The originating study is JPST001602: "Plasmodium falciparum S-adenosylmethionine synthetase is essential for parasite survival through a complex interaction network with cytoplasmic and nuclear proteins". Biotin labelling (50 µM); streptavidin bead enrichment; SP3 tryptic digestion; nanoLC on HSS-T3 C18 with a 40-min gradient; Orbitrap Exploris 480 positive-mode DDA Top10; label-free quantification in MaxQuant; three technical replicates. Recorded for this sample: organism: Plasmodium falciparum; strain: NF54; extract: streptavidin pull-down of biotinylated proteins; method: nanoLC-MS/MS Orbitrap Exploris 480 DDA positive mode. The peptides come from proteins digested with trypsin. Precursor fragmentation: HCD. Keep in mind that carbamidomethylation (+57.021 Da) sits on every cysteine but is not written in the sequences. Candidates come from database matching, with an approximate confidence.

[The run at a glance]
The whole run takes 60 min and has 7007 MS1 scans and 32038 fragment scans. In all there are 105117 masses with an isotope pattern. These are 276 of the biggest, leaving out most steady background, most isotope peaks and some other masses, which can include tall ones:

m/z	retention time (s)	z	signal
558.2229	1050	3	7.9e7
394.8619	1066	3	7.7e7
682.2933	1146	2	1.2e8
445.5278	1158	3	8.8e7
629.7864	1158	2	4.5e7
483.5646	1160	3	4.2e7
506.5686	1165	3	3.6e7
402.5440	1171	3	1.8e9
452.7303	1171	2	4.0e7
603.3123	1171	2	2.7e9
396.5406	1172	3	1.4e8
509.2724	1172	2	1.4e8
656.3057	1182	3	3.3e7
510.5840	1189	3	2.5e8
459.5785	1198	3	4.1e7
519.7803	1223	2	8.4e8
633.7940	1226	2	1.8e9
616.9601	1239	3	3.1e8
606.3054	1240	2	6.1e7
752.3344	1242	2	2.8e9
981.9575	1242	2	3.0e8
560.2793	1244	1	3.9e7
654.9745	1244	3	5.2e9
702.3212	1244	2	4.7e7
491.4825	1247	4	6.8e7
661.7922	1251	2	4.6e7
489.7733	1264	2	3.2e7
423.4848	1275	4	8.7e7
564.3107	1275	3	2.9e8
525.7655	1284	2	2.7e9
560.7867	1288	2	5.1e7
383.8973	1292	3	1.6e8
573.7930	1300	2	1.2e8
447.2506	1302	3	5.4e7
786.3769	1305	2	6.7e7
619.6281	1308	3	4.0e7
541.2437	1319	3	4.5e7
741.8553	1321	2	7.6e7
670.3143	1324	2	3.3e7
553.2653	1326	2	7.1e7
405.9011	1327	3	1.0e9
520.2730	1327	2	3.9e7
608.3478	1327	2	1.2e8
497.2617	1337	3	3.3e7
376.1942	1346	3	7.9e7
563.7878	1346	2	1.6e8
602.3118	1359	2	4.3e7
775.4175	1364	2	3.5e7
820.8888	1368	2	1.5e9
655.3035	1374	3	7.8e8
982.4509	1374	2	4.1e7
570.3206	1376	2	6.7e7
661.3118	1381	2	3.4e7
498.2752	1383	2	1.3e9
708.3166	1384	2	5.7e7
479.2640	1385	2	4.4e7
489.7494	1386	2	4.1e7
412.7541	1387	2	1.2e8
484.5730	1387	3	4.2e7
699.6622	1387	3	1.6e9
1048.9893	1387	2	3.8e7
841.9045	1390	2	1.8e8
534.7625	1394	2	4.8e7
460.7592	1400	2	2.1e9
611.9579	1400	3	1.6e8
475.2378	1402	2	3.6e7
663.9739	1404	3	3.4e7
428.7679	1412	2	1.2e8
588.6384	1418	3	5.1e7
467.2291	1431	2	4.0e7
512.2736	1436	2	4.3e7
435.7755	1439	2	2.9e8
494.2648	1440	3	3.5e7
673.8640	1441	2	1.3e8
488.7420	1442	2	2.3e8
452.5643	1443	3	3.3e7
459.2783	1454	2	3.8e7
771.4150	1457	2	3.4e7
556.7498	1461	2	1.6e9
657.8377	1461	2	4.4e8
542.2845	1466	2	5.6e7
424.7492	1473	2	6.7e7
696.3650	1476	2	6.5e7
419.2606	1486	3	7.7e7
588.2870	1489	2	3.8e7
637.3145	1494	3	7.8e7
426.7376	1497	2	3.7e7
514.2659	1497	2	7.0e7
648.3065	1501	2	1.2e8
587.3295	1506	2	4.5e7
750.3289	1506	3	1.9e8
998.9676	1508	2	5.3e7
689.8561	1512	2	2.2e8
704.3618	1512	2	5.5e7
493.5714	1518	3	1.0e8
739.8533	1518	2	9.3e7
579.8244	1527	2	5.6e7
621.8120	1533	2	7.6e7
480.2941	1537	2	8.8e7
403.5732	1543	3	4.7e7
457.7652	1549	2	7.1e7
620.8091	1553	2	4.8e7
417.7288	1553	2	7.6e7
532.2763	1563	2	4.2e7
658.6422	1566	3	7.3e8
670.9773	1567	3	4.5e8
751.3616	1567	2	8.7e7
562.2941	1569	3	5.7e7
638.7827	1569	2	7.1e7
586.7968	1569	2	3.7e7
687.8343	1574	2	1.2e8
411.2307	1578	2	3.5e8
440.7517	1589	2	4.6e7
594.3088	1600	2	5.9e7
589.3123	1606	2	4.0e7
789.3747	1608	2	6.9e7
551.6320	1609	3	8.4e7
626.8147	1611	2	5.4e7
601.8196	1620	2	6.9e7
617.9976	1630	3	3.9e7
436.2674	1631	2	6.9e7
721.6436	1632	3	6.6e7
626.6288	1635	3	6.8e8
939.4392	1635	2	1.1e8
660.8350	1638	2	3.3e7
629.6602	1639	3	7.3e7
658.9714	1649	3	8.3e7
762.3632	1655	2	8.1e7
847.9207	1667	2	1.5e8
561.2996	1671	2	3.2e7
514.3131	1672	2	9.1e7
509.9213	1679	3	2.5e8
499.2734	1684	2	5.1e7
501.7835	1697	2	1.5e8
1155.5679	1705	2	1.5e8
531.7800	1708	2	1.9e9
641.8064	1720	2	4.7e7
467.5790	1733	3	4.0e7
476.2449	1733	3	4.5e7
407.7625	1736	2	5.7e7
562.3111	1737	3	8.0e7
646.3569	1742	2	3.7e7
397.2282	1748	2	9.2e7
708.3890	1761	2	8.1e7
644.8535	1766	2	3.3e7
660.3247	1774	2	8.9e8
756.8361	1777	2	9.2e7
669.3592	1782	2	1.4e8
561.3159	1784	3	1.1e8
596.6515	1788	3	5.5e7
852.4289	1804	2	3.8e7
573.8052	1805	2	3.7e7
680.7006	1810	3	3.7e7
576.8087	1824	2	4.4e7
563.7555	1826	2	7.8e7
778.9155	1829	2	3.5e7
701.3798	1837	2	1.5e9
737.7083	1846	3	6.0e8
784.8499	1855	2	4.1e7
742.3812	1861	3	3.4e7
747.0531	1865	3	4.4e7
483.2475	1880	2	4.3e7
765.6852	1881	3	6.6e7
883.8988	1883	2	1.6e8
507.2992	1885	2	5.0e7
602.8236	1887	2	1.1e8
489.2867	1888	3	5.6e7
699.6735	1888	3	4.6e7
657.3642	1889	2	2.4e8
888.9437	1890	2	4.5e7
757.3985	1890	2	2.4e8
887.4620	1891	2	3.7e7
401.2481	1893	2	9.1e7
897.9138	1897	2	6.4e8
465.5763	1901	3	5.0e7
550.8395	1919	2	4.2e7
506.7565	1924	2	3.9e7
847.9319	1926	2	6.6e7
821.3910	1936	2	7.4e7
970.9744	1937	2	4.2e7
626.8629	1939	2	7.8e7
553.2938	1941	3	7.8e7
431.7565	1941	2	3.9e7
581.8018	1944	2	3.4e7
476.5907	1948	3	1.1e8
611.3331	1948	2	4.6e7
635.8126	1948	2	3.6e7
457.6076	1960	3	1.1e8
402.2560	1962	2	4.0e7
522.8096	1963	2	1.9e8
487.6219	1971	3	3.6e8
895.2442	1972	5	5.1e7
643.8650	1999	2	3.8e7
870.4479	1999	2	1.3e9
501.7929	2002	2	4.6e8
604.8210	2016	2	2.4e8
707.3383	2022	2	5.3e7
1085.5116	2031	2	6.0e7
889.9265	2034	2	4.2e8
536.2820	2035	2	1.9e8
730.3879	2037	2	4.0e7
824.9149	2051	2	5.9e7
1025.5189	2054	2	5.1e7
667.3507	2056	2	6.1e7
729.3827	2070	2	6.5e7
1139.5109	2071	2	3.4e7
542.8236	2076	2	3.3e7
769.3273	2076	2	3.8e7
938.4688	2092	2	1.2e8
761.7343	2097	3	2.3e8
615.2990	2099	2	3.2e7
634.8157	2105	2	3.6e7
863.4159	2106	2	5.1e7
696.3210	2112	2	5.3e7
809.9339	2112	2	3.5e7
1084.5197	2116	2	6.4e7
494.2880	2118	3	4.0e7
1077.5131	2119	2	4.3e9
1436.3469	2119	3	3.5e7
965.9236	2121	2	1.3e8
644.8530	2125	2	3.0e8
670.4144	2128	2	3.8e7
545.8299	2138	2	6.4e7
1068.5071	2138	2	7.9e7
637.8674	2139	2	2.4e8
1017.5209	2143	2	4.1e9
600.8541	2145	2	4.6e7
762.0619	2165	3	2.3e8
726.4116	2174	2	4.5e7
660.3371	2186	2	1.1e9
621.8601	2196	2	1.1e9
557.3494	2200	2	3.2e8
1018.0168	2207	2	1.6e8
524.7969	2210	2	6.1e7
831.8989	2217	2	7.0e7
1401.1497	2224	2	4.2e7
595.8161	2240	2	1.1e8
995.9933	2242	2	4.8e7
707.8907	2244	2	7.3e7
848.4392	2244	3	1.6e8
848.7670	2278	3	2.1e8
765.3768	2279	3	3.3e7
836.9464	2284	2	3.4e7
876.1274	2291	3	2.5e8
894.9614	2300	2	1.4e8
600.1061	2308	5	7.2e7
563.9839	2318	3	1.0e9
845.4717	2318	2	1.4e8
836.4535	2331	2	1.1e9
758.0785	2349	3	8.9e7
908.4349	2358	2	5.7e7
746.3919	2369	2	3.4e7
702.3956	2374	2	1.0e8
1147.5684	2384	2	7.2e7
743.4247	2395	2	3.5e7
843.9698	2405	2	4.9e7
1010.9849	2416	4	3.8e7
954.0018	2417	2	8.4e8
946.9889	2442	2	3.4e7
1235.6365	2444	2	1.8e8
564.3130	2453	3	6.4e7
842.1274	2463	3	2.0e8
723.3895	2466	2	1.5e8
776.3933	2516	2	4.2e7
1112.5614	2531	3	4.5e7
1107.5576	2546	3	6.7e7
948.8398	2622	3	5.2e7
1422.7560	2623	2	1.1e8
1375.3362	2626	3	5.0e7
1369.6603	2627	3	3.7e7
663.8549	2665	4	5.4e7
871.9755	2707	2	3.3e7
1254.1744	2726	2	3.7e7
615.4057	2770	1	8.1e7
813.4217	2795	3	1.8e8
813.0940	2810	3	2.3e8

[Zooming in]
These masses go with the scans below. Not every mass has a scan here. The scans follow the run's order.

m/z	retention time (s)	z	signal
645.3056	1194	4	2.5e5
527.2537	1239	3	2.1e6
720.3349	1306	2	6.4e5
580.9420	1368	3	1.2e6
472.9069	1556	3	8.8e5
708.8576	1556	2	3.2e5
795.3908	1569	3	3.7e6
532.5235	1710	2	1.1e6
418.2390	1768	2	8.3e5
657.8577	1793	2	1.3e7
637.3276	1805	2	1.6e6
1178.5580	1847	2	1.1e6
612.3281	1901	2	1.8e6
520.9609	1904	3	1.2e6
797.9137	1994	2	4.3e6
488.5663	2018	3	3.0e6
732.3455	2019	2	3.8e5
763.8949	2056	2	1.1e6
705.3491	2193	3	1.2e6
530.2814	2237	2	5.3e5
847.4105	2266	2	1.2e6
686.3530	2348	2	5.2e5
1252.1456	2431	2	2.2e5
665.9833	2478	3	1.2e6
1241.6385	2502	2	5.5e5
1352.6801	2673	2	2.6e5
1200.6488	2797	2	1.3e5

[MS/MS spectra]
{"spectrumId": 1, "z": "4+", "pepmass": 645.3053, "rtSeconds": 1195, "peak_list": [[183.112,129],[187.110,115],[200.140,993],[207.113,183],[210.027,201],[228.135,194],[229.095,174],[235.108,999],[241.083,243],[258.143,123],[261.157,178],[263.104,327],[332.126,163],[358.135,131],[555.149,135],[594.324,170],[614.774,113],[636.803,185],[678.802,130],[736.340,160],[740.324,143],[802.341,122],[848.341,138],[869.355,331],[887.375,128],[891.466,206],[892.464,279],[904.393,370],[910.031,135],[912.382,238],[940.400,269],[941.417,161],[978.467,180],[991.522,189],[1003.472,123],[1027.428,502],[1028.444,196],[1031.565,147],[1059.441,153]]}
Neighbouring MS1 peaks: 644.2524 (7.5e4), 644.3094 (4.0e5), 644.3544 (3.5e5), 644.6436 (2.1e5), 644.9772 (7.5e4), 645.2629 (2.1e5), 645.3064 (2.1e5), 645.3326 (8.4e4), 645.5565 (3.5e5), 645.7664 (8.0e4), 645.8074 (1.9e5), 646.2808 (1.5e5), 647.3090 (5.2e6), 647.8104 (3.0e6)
Proposed sequence: no confident match

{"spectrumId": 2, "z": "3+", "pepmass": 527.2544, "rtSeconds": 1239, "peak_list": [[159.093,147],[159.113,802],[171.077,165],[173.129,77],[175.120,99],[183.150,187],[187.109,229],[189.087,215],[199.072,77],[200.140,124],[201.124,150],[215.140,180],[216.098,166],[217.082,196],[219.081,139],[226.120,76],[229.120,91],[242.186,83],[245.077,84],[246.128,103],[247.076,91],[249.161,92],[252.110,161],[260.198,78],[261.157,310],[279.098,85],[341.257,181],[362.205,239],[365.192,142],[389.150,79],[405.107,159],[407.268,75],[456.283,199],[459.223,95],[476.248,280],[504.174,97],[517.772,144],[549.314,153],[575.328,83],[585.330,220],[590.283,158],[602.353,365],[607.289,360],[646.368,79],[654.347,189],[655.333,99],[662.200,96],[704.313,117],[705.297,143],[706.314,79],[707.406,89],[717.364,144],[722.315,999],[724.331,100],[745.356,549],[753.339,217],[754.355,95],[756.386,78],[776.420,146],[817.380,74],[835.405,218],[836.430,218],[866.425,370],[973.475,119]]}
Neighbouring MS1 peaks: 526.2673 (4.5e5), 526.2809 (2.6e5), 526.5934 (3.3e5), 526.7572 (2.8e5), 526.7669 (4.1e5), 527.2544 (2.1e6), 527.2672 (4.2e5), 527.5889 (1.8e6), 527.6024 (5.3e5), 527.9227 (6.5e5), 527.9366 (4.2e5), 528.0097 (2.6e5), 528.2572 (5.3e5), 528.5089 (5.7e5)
Proposed sequence: KIVDECIDMNTNK (prob. 99%)
Fragment ions:
242.19 b2
261.16 y2
341.26 b3
362.21 y3
389.15 int(CID)
405.11 int(DEC)
456.28 b4
459.22 y4-NH3
476.25 y4
504.17 int(VDEC)
585.33 b5
607.29 y5
704.31 y6-H2O
705.30 y6-NH3
717.36 a6
722.32 y6
745.36 b6
835.41 y7
973.48 b8

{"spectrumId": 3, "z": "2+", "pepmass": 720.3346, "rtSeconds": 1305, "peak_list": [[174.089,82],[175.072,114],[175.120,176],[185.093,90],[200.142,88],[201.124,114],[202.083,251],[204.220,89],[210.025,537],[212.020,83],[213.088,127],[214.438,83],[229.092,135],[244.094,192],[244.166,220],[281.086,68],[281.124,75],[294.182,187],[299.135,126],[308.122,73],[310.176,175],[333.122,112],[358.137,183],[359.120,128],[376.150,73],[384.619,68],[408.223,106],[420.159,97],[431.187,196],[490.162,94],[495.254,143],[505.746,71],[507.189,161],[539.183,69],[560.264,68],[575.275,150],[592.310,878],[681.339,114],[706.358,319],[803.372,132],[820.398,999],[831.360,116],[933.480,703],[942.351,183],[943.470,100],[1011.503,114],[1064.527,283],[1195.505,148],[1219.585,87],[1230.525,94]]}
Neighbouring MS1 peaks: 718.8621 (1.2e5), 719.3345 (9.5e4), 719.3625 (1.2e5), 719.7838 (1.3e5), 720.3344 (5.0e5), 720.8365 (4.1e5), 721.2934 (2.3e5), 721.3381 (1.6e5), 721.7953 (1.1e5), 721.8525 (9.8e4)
Proposed sequence: SSSNMINNPSNFK (prob. 99%)
Fragment ions:
174.09 int(SN-CO)
175.07 b2
185.09 int(PS)
202.08 int(SN)
229.09 int(NN)
244.09 b3-H2O
281.12 int(NPS-H2O)
294.18 y2
299.14 int(NPS)
333.12 int(SNM)
358.14 b4-H2O
359.12 b4-NH3
376.15 b4
408.22 y3
420.16 int(SSNM)
490.16 b5-NH3
495.25 y4
507.19 b5
575.28 y5-NH3
592.31 y5
706.36 y6
803.37 y7-NH3
820.40 y7
933.48 y8
1064.53 y9

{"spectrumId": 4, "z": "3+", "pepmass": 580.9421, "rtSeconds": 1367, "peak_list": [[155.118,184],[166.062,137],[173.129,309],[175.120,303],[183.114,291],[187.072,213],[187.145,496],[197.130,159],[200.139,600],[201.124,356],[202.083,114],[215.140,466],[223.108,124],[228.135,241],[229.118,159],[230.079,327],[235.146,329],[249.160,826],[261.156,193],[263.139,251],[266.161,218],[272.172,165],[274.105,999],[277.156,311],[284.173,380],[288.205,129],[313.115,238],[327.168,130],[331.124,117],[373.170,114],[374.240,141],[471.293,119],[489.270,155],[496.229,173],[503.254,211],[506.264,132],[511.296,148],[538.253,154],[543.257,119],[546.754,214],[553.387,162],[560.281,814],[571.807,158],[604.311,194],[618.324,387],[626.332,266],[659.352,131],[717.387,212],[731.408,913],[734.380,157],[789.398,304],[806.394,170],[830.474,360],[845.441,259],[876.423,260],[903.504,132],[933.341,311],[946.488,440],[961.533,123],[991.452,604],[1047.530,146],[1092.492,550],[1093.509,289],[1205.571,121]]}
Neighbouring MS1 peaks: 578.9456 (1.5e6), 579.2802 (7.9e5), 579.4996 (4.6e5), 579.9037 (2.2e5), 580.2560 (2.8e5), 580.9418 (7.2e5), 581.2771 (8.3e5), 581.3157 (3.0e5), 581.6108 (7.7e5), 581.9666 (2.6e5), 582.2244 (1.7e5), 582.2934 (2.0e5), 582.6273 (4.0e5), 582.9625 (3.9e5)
Proposed sequence: SGEVYLTN[Deamidated]SYDNIHK (prob. 99%)
Fragment ions:
266.16 y2-H2O
274.11 b3
284.17 y2
373.17 b4
496.23 y8++
511.30 y4
546.75 y9++
626.33 y5
789.40 y6
876.42 y7
991.45 y8
1092.49 y9
1205.57 y10

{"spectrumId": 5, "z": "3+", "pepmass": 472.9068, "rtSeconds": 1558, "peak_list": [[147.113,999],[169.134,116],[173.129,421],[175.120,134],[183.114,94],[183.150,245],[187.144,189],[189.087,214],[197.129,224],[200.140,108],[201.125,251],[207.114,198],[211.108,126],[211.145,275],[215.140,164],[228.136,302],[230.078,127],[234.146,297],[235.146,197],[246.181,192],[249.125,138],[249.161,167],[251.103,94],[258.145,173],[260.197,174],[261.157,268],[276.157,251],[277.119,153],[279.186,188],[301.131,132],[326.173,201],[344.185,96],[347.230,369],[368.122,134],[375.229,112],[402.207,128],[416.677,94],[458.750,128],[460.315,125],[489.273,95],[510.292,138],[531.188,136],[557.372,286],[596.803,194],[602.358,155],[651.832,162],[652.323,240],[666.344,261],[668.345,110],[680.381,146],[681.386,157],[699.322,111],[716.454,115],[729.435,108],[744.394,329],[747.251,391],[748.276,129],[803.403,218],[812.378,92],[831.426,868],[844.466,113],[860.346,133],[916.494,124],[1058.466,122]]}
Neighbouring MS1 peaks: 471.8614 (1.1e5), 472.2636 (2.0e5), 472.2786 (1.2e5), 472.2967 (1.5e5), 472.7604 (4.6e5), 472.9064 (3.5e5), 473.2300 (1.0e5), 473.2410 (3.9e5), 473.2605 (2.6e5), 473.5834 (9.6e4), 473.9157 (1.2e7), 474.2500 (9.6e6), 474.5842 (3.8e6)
Proposed sequence: SEYHDDIPIISK (prob. 99%)
Fragment ions:
147.11 y1
189.09 a2
234.15 y2
279.19 y5++
326.17 int(DIP)
347.23 y3
368.12 int(HDD)
460.32 y4
531.19 int(YHDD)
557.37 y5
860.35 b7

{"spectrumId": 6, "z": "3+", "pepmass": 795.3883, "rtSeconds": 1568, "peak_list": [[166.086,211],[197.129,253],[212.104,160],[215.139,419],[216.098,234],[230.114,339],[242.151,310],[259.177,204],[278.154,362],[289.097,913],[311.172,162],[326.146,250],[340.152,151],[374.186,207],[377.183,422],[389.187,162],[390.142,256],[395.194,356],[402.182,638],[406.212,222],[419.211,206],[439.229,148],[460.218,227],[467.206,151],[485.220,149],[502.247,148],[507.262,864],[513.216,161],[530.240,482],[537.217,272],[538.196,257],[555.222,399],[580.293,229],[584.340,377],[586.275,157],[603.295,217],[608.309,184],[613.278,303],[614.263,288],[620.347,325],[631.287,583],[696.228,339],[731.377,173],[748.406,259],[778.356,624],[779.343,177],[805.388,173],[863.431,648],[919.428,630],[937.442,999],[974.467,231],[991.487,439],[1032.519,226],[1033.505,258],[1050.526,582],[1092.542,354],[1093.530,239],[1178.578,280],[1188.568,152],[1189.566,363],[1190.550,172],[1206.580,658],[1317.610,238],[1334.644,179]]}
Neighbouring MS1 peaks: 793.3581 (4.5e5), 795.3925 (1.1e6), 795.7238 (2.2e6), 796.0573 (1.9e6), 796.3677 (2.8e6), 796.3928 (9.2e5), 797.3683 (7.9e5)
Proposed sequence: ELDIHTNNIQNTQDQITQMK (prob. 99%)
Fragment ions:
212.10 int(TQ-H2O)
215.14 a2
216.10 int(TN)
230.11 int(TQ)
242.15 int(IQ)
278.15 y2
340.15 b3-H2O
389.19 y3-NH3
406.21 y3
460.22 b8-H2O++
507.26 y4
608.31 b5
620.35 y5
731.38 y6-NH3
748.41 y6
805.39 b7-H2O
863.43 y7
919.43 b8-H2O
937.44 b8
974.47 y8-NH3
991.49 y8
1032.52 b9-H2O
1033.51 b9-NH3
1050.53 b9
1092.54 y9
1178.58 b10
1188.57 y10-H2O
1189.57 y10-NH3
1206.58 y10
1317.61 y11-NH3
1334.64 y11

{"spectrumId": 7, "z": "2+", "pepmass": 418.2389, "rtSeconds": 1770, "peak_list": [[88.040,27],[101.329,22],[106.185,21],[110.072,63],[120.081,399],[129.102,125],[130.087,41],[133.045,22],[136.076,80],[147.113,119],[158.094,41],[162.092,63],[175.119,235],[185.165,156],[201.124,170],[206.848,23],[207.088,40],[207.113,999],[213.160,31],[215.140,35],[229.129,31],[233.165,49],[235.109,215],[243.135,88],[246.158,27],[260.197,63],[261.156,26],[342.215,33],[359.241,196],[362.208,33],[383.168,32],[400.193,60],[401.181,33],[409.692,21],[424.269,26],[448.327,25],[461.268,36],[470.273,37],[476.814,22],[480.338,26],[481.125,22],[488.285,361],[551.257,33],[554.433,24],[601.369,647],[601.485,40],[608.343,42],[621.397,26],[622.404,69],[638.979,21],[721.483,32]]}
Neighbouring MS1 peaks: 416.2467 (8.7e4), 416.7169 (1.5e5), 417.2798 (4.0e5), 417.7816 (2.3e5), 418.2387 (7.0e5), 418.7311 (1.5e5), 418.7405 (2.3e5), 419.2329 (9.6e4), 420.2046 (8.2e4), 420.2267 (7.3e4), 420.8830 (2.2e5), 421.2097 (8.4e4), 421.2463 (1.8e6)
Proposed sequence: SFLELAR (prob. 99%)
Fragment ions:
120.08 F immonium
158.09 y1-NH3
175.12 y1
207.11 a2
215.14 int(LE-CO)
229.13 y2-NH3
235.11 b2
243.14 int(LE)
246.16 y2
342.22 y3-NH3
359.24 y3
470.27 y4-H2O
488.29 y4
601.37 y5

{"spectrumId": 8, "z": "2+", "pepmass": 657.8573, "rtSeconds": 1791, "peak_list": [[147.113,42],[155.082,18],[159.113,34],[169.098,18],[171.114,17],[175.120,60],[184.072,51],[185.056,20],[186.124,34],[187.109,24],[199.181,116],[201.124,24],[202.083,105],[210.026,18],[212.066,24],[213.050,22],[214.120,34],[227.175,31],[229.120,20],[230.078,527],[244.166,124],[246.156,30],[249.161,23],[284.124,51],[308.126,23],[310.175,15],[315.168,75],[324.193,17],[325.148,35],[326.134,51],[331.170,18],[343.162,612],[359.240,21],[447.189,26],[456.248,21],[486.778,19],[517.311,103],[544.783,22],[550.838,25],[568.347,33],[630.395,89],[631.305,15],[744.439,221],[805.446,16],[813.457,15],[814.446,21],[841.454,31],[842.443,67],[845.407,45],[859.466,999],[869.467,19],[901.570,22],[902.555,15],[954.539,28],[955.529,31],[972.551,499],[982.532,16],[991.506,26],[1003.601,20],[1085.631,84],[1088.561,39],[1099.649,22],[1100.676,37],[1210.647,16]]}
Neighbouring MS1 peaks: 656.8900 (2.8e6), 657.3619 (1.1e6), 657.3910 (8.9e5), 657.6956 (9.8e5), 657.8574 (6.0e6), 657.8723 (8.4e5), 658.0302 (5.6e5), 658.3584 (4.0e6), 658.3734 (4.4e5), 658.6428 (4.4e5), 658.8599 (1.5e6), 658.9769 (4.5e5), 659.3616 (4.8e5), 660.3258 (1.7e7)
Proposed sequence: NDLIN[Deamidated]NLGTIAR (prob. 98%)
Fragment ions:
171.11 int(LG)
175.12 y1
199.18 int(LI-CO)
201.12 int(DL-CO)
202.08 a2
212.07 b2-H2O
213.05 b2-NH3
227.18 int(LI)
229.12 int(DL)
230.08 b2
246.16 y2
315.17 a3
325.15 b3-H2O
326.13 b3-NH3
343.16 b3
359.24 y3
456.25 b4
486.78 y9++
517.31 y5
630.40 y6
744.44 y7
841.45 y8-H2O
842.44 y8-NH3
859.47 y8
954.54 y9-H2O
955.53 y9-NH3
972.55 y9
1085.63 y10

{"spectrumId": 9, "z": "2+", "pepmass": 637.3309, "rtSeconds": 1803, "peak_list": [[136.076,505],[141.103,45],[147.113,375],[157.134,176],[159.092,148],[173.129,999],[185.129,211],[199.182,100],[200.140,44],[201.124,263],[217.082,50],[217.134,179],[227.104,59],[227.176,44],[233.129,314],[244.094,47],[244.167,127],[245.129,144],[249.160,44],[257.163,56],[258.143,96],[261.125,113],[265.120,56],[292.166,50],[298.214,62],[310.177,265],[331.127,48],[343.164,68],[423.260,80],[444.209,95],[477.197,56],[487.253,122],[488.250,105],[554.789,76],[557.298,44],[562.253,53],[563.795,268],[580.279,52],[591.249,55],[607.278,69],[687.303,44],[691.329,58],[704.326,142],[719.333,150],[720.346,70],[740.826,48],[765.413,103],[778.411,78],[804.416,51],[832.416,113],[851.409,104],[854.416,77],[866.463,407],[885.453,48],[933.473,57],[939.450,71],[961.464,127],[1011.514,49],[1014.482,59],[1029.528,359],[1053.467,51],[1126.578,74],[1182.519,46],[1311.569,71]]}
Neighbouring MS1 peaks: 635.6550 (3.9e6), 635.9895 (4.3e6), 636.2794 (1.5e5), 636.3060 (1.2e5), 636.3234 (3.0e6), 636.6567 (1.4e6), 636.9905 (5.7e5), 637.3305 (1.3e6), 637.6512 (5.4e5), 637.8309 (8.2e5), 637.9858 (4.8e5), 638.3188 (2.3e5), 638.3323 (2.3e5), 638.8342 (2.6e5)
Proposed sequence: FPYTDNIIYK (prob. 99%)
Fragment ions:
136.08 Y immonium
147.11 y1
217.13 a2
245.13 b2
292.17 y2-H2O
310.18 y2
331.13 int(TDN)
343.16 int(DNI)
423.26 y3
444.21 int(TDNI)
477.20 int(PYTD)
554.79 y9-H2O++
563.80 y9++
704.33 int(PYTDNI)
765.41 y6
866.46 y7
1011.51 y8-H2O
1029.53 y8
1126.58 y9

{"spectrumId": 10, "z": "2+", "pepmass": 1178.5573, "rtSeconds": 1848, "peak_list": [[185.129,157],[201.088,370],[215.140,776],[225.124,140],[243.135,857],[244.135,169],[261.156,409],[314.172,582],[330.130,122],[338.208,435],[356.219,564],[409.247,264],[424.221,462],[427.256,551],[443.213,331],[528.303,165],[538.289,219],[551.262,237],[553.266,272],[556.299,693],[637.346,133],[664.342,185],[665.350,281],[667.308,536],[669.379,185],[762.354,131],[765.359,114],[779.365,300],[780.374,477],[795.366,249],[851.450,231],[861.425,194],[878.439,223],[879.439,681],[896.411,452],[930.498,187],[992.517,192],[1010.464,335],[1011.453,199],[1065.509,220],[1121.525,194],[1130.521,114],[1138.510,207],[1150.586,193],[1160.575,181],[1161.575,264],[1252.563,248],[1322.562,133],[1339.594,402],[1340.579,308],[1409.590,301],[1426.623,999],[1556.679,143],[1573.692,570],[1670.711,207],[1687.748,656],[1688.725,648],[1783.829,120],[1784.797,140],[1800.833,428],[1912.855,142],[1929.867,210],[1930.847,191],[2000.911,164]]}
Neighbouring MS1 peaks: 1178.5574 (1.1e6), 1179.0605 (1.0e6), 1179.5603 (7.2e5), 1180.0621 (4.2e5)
Proposed sequence: EIIAELNFSSNQNTQNEYNK (prob. 99%)
Fragment ions:
185.13 int(IA)
201.09 int(AE)
215.14 a2
225.12 b2-H2O
243.14 b2
261.16 y2
314.17 int(IAE)
338.21 b3-H2O
356.22 b3
409.25 b4-H2O
424.22 y3
427.26 b4
528.30 a5
538.29 b5-H2O
553.27 y4
556.30 b5
667.31 y5
669.38 b6
795.37 y6
896.41 y7
930.50 b8
1010.46 y8
1138.51 y9
1252.56 y10
1322.56 y11-NH3
1339.59 y11
1409.59 y12-NH3
1426.62 y12
1556.68 y13-NH3
1573.69 y13
1670.71 y14-NH3
1687.75 y14
1800.83 y15
1912.86 y16-NH3
1929.87 y16
2000.91 y17

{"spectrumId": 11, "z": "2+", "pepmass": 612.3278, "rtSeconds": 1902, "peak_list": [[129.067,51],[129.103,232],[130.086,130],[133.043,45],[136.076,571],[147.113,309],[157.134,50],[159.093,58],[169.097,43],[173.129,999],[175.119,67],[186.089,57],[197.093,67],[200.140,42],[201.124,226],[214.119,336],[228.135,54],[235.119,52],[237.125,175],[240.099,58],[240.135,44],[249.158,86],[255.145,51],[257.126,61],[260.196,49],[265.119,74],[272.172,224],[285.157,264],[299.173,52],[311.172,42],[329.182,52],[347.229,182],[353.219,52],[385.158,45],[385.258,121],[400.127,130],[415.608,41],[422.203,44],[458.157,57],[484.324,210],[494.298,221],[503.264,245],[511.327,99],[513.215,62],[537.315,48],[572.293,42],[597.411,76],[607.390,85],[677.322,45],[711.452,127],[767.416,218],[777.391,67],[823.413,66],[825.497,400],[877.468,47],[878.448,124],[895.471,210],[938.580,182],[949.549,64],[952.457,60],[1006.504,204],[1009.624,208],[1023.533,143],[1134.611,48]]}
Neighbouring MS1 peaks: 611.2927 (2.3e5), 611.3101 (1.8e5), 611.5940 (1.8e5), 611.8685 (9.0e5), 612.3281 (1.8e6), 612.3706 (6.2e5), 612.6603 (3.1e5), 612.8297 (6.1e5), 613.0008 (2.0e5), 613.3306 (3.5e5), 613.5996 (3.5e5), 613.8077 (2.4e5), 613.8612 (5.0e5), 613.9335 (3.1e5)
Proposed sequence: SLQQCIFSIK (prob. 99%)
Fragment ions:
129.10 y1-H2O
130.09 y1-NH3
133.04 C(cam) immonium
147.11 y1
173.13 a2
201.12 b2
257.13 int(QQ)
260.20 y2
311.17 b3-H2O
329.18 b3
347.23 y3
494.30 y4
503.26 y8-H2O++
767.42 y6
877.47 y7-H2O
878.45 y7-NH3
895.47 y7
1006.50 y8-NH3
1023.53 y8
Looks chimeric with: VNALNNIVLPR, charge 2, m/z 611.87; its peaks: y1 175.12, b2 214.12, y2 272.17, b3 285.16, y3 385.26, y4 484.32, y5 597.41, y6 711.45, y7 825.50, y8 938.58

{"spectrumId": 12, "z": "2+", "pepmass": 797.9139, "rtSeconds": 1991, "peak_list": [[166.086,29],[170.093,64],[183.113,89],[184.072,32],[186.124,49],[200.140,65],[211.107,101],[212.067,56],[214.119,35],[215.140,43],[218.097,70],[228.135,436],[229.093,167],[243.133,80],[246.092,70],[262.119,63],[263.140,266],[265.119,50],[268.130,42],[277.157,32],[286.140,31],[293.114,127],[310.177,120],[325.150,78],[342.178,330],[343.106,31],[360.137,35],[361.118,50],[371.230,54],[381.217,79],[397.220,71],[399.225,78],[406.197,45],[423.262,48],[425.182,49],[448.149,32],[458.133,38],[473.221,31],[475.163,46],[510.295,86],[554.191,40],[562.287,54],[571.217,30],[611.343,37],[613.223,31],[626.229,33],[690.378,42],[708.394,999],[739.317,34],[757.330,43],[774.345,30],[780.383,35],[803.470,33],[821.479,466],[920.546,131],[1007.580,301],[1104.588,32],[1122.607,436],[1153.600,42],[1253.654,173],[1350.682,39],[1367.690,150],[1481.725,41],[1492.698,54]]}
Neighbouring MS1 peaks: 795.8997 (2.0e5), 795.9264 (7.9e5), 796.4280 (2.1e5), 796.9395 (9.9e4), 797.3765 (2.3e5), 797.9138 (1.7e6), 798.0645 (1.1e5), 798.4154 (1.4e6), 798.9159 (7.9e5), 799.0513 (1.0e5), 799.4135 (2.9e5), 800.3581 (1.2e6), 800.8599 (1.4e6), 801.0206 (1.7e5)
Proposed sequence: INNMDSVLPTSLYK (prob. 99%)
Fragment ions:
200.14 a2
211.11 b2-NH3
218.10 int(NM-CO)
228.14 b2
229.09 int(NN)
246.09 int(NM)
268.13 int(PTS-H2O)
277.16 int(LY)
286.14 int(PTS)
310.18 y2
325.15 b3-NH3
342.18 b3
360.14 int(NNM)
361.12 int(NMD)
399.23 int(LPTS)
423.26 y3
448.15 int(NMDS)
473.22 b4
475.16 int(NNMD)
510.30 y4
562.29 int(PTSLY)
571.22 b5-NH3
611.34 y5
690.38 y6-H2O
708.39 y6
774.35 b7
803.47 y7-H2O
821.48 y7
920.55 y8
1007.58 y9
1104.59 y10-H2O
1122.61 y10
1253.65 y11
1367.69 y12
1481.73 y13

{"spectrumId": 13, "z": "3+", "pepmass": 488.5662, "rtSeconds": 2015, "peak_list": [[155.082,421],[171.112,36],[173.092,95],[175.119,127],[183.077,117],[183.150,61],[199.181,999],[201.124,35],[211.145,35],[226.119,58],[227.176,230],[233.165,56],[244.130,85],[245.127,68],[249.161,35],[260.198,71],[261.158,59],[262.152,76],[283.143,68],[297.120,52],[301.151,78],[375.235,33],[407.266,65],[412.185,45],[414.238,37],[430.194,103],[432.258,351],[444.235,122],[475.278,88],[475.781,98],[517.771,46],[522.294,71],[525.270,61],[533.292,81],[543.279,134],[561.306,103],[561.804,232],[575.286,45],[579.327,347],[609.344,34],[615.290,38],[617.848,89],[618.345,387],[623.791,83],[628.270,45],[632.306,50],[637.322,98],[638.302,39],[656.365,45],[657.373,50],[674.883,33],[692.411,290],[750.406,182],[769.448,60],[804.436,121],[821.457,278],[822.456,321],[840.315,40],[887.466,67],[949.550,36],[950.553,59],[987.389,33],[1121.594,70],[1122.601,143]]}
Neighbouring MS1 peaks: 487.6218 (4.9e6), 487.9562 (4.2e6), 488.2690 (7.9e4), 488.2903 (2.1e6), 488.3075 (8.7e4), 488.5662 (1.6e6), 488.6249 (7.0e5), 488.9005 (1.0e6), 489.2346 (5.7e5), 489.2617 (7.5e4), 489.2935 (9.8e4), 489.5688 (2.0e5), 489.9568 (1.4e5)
Proposed sequence: EANDFHLDDFLK (prob. 99%)
Fragment ions:
173.09 a2
183.08 b2-H2O
260.20 y2
297.12 b3-H2O
407.27 y3
444.24 y7++
517.77 y8++
522.29 y4
575.29 y9++
623.79 y10-NH3++
632.31 y10++
637.32 y5
750.41 y6
887.47 y7
Looks chimeric with: LIIGDKEIFGISR, charge 3, m/z 487.62; its peaks: y1 175.12, b2 227.18, y2 262.15, y3 375.24, y4 432.26, y5 579.33, y6 692.41, b7 769.45, y7 821.46, y8 949.55, y10 1121.59

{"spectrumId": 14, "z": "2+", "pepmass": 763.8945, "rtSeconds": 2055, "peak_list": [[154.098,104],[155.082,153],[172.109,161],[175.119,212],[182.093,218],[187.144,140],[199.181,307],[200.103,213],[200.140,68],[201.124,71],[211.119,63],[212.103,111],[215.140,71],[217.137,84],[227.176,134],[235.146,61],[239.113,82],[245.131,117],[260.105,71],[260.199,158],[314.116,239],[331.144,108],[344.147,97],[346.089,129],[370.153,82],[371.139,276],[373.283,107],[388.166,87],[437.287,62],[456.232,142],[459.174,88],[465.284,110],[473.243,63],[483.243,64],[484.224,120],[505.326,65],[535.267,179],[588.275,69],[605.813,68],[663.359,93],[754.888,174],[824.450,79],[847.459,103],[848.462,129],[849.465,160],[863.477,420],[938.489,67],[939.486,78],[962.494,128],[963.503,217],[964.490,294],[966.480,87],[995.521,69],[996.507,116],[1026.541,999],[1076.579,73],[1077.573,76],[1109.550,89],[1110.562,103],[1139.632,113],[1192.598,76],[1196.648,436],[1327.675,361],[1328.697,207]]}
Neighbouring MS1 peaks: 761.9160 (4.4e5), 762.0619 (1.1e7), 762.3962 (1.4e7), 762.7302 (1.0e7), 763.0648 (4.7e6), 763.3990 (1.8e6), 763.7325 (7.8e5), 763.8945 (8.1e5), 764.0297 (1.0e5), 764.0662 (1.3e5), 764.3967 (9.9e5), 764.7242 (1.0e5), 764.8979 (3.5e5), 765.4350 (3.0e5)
Proposed sequence: QAMGIYVTNFNIR (prob. 99%)
Fragment ions:
172.11 a2
175.12 y1
182.09 b2-H2O
200.10 b2
201.12 int(VT)
260.11 int(AMG)
314.12 b3-NH3
331.14 b3
370.15 b4-H2O
371.14 b4-NH3
388.17 b4
483.24 b5-H2O
484.22 b5-NH3
663.36 y5
754.89 parent-H2O++
863.48 y7
1026.54 y8
1139.63 y9
1196.65 y10
1327.68 y11

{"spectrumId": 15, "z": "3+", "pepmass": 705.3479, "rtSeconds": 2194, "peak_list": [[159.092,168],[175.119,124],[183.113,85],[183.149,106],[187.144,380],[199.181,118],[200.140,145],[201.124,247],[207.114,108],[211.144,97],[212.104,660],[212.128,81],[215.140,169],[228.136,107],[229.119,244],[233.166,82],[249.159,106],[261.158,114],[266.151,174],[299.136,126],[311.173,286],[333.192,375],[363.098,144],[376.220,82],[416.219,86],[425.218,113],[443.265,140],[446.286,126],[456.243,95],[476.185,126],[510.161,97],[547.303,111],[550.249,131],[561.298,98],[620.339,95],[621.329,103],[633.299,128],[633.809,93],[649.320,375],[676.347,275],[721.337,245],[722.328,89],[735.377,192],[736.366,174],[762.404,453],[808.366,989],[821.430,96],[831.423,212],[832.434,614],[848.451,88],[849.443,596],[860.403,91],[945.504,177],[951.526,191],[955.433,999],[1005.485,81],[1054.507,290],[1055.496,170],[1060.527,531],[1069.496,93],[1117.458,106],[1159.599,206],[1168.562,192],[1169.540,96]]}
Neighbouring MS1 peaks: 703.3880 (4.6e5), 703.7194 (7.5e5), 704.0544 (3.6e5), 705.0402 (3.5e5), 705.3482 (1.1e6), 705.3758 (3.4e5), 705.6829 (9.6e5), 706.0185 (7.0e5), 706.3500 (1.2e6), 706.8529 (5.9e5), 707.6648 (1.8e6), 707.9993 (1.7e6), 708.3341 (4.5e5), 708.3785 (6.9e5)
Proposed sequence: KYEEVISPNVFSCDLWK (prob. 99%)
Fragment ions:
159.09 W immonium
183.11 int(IS-H2O)
201.12 int(IS)
212.10 int(PN)
229.12 int(EV)
299.14 int(SPN)
311.17 int(PNV)
333.19 y2
363.10 int(SCD)
416.22 b7-H2O++
425.22 b7++
476.19 int(SCDL)
510.16 int(FSCD)
550.25 b4
561.30 y4
633.30 y10++
649.32 b5
721.34 y5
762.40 b6
808.37 y6
831.42 b7-H2O
849.44 b7
955.43 y7
1054.51 y8
1060.53 b9
1159.60 b10
1168.56 y9
Looks chimeric with: TNSGHIDYNDFLDIMTQK, charge 3, m/z 704.66; its peaks: y3 376.22, y5 620.34, y7 848.45, b10 1117.46

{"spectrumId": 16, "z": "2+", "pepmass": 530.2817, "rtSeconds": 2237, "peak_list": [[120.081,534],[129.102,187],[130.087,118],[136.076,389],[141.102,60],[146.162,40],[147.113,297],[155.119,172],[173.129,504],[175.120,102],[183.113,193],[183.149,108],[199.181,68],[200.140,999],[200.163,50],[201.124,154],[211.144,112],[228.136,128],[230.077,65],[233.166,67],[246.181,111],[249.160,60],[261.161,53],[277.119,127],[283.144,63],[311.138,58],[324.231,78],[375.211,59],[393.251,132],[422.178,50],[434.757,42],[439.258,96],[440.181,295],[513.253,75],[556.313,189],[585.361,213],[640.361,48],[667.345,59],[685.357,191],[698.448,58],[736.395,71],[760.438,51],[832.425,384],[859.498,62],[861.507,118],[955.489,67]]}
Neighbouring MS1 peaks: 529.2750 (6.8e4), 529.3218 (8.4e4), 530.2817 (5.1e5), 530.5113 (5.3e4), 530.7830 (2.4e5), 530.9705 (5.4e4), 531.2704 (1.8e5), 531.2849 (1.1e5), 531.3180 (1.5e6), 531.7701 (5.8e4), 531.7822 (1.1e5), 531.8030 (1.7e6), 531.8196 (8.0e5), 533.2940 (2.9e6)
Proposed sequence: NLFEYFVK (prob. 99%)
Fragment ions:
120.08 F immonium
129.10 y1-H2O
130.09 y1-NH3
136.08 Y immonium
147.11 y1
200.14 a2
228.14 b2
233.17 int(LF-CO)
246.18 y2
261.16 int(LF)
277.12 int(FE)
283.14 int(YF-CO)
311.14 int(YF)
393.25 y3
440.18 int(FEY)
556.31 y4
667.35 y5-H2O
685.36 y5
832.43 y6

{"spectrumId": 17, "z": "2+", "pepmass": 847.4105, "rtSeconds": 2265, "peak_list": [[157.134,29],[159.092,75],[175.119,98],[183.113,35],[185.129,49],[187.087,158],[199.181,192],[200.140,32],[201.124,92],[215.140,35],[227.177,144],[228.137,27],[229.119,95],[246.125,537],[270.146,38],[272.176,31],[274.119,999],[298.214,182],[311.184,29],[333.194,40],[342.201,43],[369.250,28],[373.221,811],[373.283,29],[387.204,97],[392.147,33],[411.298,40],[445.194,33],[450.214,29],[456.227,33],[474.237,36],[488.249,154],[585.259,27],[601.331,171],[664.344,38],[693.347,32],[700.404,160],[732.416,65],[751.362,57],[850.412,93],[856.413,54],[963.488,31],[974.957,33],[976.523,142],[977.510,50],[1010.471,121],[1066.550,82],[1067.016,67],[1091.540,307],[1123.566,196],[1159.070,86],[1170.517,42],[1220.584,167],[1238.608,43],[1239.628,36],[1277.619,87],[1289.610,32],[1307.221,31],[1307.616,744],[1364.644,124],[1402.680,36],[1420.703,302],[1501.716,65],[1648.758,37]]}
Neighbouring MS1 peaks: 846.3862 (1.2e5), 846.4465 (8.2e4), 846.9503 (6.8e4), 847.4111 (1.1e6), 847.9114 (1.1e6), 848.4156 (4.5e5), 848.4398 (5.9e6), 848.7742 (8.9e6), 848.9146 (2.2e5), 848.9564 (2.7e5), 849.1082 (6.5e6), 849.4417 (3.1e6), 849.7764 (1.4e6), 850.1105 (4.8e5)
Proposed sequence: SWLSEDEFVLDPTR (prob. 99%)
Fragment ions:
159.09 W immonium
175.12 y1
183.11 int(LS-H2O)
201.12 int(LS)
246.13 a2
274.12 b2
373.22 y3
387.20 b3
392.15 int(DEF)
445.19 int(LSED)
456.23 b4-H2O
474.24 b4
488.25 y4
601.33 y5
700.40 y6
1091.54 y9
1220.58 y10
1289.61 y11-H2O
1307.62 y11
1402.68 y12-H2O
1420.70 y12
Looks chimeric with: EVNDLGPIYGFQWR, charge 2, m/z 847.42; its peaks: b2 229.12, y5 693.35, y6 856.41, y8 1066.55, y9 1123.57

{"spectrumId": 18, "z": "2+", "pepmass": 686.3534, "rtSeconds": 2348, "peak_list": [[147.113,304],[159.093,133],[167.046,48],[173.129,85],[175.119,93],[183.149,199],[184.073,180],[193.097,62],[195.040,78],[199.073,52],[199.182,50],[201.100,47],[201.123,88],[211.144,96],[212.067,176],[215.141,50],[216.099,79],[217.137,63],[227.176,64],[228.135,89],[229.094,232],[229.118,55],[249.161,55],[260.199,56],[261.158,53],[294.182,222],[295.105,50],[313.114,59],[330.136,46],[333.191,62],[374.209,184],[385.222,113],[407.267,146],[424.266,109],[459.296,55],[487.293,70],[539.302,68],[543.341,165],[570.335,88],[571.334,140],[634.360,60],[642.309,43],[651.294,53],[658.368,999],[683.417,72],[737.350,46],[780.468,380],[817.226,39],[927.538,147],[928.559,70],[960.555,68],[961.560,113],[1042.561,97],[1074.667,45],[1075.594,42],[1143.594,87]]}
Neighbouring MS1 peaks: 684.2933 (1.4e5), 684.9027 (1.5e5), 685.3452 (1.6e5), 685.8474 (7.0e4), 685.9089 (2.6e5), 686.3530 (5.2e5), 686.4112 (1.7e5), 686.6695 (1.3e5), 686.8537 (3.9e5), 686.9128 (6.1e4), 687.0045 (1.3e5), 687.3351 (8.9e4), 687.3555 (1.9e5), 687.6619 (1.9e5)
Proposed sequence: NNTDFPLYIFK (prob. 99%)
Fragment ions:
147.11 y1
201.10 a2
212.07 b2-NH3
229.09 b2
294.18 y2
313.11 b3-NH3
374.21 int(PLY)
407.27 y3
487.29 int(PLYI)
570.34 y4
634.36 int(PLYIF)
683.42 y5
780.47 y6
927.54 y7
1042.56 y8

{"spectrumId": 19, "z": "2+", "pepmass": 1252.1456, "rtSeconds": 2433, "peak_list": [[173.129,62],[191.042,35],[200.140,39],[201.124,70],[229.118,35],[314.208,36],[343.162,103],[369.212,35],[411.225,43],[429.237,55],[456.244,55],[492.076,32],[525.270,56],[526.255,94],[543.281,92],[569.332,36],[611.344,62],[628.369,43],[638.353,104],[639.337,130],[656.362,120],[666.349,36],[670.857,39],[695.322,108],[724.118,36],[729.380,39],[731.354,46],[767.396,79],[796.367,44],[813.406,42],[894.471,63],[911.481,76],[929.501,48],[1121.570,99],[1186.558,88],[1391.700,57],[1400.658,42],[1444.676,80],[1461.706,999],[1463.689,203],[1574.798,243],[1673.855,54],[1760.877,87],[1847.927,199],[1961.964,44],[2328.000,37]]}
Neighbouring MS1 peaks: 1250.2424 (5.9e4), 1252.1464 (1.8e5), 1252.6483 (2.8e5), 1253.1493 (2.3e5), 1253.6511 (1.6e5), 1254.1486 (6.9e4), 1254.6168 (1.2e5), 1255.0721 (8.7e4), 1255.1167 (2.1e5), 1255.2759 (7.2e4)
Proposed sequence: SILDNISSVIPNEK[Biotin]TYNLEK (prob. 90%)
Fragment ions:
173.13 a2
201.12 b2
229.12 int(LD)
314.21 b3
343.16 int(LDN)
411.23 b4-H2O
429.24 b4
456.24 int(ILDN)
525.27 b5-H2O
526.26 b5-NH3
543.28 b5
628.37 a6
638.35 b6-H2O
639.34 b6-NH3
656.36 b6
666.35 y5
695.32 int(PNEK[Biotin])
731.35 y10++
767.40 y6
796.37 int(PNEK[Biotin]T)
813.41 b8-NH3
911.48 b9-H2O
929.50 b9
1121.57 y7
1444.68 y10-NH3
1461.71 y10
1574.80 y11
1673.86 y12
1760.88 y13
1847.93 y14

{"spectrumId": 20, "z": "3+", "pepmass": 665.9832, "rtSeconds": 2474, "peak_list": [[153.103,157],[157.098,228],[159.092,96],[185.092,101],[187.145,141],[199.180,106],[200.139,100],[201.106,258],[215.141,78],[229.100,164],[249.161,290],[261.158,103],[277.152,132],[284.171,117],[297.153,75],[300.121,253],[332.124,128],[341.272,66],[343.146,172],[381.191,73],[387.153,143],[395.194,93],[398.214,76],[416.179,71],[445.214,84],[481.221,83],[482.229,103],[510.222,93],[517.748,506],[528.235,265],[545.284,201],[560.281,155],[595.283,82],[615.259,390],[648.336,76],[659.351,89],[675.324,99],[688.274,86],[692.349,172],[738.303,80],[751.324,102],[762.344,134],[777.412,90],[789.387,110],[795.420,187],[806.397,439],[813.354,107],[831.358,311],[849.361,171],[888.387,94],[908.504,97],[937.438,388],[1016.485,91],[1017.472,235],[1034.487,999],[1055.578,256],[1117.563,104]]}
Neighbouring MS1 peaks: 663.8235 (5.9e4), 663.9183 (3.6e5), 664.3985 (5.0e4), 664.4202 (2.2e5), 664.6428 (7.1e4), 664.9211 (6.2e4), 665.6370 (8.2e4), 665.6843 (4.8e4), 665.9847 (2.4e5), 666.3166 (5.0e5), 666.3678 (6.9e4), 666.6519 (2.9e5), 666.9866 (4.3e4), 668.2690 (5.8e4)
Proposed sequence: SPDSLDFSIPMNFFNHK (prob. 98%)
Fragment ions:
157.10 a2
185.09 b2
201.11 int(PM-CO)
229.10 int(PM)
284.17 y2
300.12 b3
343.15 int(PMN)
381.19 y3-NH3
387.15 b4
395.19 y6-NH3++
398.21 y3
482.23 b5-H2O
517.75 y8++
545.28 y4
615.26 b6
675.32 y5-NH3
692.35 y5
751.32 int(PMNFFN)
762.34 b7
806.40 y6
831.36 b8-H2O
849.36 b8
937.44 y7
1017.47 y8-NH3
1034.49 y8

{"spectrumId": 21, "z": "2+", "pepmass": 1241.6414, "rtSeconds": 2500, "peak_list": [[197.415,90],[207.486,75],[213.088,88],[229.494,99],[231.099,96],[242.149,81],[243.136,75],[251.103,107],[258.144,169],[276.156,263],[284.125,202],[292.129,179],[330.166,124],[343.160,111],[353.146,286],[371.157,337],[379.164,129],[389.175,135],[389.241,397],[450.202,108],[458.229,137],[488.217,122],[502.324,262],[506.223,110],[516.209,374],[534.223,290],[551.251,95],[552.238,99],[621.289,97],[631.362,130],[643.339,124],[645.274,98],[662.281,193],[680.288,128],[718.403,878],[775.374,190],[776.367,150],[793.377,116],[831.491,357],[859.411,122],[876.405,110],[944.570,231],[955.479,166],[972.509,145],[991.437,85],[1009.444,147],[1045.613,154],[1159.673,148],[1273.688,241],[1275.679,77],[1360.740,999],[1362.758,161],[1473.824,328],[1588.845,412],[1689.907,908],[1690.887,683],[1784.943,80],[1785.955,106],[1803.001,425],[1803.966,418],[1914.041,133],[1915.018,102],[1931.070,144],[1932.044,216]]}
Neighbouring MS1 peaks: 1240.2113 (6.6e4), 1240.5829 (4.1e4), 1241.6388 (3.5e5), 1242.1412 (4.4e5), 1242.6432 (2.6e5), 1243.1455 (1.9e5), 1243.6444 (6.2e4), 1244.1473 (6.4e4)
Proposed sequence: ETASYQLTDISNNTLISEIIEK (prob. 99%)
Fragment ions:
213.09 b2-H2O
231.10 b2
242.15 int(QL)
243.14 int(EI)
251.10 int(SY)
258.14 y2-H2O
276.16 y2
284.13 b3-H2O
292.13 int(YQ)
330.17 int(LTD)
371.16 b4-H2O
379.16 int(SYQ)
389.18 b4
389.24 y3
450.20 int(ASYQ)
458.23 int(QLTD)
502.32 y4
534.22 b5-H2O
552.24 b5
631.36 y5
662.28 b6-H2O
680.29 b6
718.40 y6
775.37 b7-H2O
793.38 b7
831.49 y7
876.41 b8-H2O
944.57 y8
991.44 b9-H2O
1009.44 b9
1045.61 y9
1159.67 y10
1273.69 y11
1360.74 y12
1473.82 y13
1588.85 y14
1689.91 y15
1784.94 y16-H2O
1785.96 y16-NH3
1803.00 y16
1914.04 y17-NH3
1931.07 y17

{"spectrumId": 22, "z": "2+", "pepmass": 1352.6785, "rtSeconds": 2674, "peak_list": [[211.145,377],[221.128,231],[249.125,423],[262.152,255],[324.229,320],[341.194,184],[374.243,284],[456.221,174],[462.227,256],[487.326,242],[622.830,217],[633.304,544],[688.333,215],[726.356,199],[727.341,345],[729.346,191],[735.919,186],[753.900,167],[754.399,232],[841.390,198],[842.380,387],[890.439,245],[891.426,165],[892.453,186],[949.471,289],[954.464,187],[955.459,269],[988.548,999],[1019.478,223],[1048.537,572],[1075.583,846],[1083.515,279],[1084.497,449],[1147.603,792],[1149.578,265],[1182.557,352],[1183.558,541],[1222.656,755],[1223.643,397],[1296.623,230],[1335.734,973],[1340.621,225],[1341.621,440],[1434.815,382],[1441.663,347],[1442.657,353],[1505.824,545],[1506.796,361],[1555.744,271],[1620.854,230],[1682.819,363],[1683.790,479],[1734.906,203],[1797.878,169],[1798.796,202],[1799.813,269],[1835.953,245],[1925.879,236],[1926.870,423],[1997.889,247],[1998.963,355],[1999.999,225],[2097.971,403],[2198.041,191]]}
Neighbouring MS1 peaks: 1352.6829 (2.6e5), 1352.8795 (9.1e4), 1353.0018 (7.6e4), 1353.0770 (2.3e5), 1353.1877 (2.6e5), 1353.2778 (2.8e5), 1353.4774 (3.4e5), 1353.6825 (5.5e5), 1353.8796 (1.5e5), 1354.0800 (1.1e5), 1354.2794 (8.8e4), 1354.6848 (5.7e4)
Proposed sequence: TFLGTGEYTNDAVIFSPFEQINIK (prob. 99%)
Fragment ions:
221.13 a2
249.13 b2
374.24 y3
487.33 y4
688.33 b7-H2O
988.55 y8
1075.58 y9
1084.50 b10
1222.66 y10
1335.73 y11
1434.82 y12
1505.82 y13
1620.85 y14
1734.91 y15
1835.95 y16

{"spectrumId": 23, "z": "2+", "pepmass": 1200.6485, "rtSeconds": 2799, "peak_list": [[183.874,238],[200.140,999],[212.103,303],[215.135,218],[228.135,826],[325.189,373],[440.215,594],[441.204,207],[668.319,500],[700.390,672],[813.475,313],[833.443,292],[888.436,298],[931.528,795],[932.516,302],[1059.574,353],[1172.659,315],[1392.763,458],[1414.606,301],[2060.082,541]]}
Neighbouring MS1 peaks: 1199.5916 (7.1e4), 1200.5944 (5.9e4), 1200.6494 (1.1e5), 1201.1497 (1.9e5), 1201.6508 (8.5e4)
Proposed sequence: NIIPNLDIDGYIQPITQTIMK (prob. 90%)
Fragment ions:
200.14 a2
212.10 int(PN)
228.14 b2
325.19 int(IPN)
440.22 int(PNLD)
931.53 y8
1059.57 y9
1172.66 y10
1392.76 y12
2060.08 y18

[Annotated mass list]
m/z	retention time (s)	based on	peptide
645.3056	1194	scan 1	unassigned
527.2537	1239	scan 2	KIVDECIDMNTNK
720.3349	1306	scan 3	SSSNMINNPSNFK
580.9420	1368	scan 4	SGEVYLTN[Deamidated]SYDNIHK
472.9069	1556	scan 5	SEYHDDIPIISK
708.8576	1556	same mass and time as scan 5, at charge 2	SEYHDDIPIISK
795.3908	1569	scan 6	ELDIHTNNIQNTQDQITQMK
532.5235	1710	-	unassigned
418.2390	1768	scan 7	SFLELAR
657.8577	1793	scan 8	NDLIN[Deamidated]NLGTIAR
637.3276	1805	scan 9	FPYTDNIIYK
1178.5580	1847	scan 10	EIIAELNFSSNQNTQNEYNK
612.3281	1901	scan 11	SLQQCIFSIK
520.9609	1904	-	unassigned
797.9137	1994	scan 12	INNMDSVLPTSLYK
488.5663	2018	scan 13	EANDFHLDDFLK
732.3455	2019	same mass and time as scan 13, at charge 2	EANDFHLDDFLK
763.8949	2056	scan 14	QAMGIYVTNFNIR
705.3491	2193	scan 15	KYEEVISPNVFSCDLWK
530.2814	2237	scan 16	NLFEYFVK
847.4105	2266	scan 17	SWLSEDEFVLDPTR
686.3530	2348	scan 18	NNTDFPLYIFK
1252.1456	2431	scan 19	SILDNISSVIPNEK[Biotin]TYNLEK
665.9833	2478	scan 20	SPDSLDFSIPMNFFNHK
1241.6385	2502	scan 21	ETASYQLTDISNNTLISEIIEK
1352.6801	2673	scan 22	TFLGTGEYTNDAVIFSPFEQINIK
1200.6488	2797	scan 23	NIIPNLDIDGYIQPITQTIMK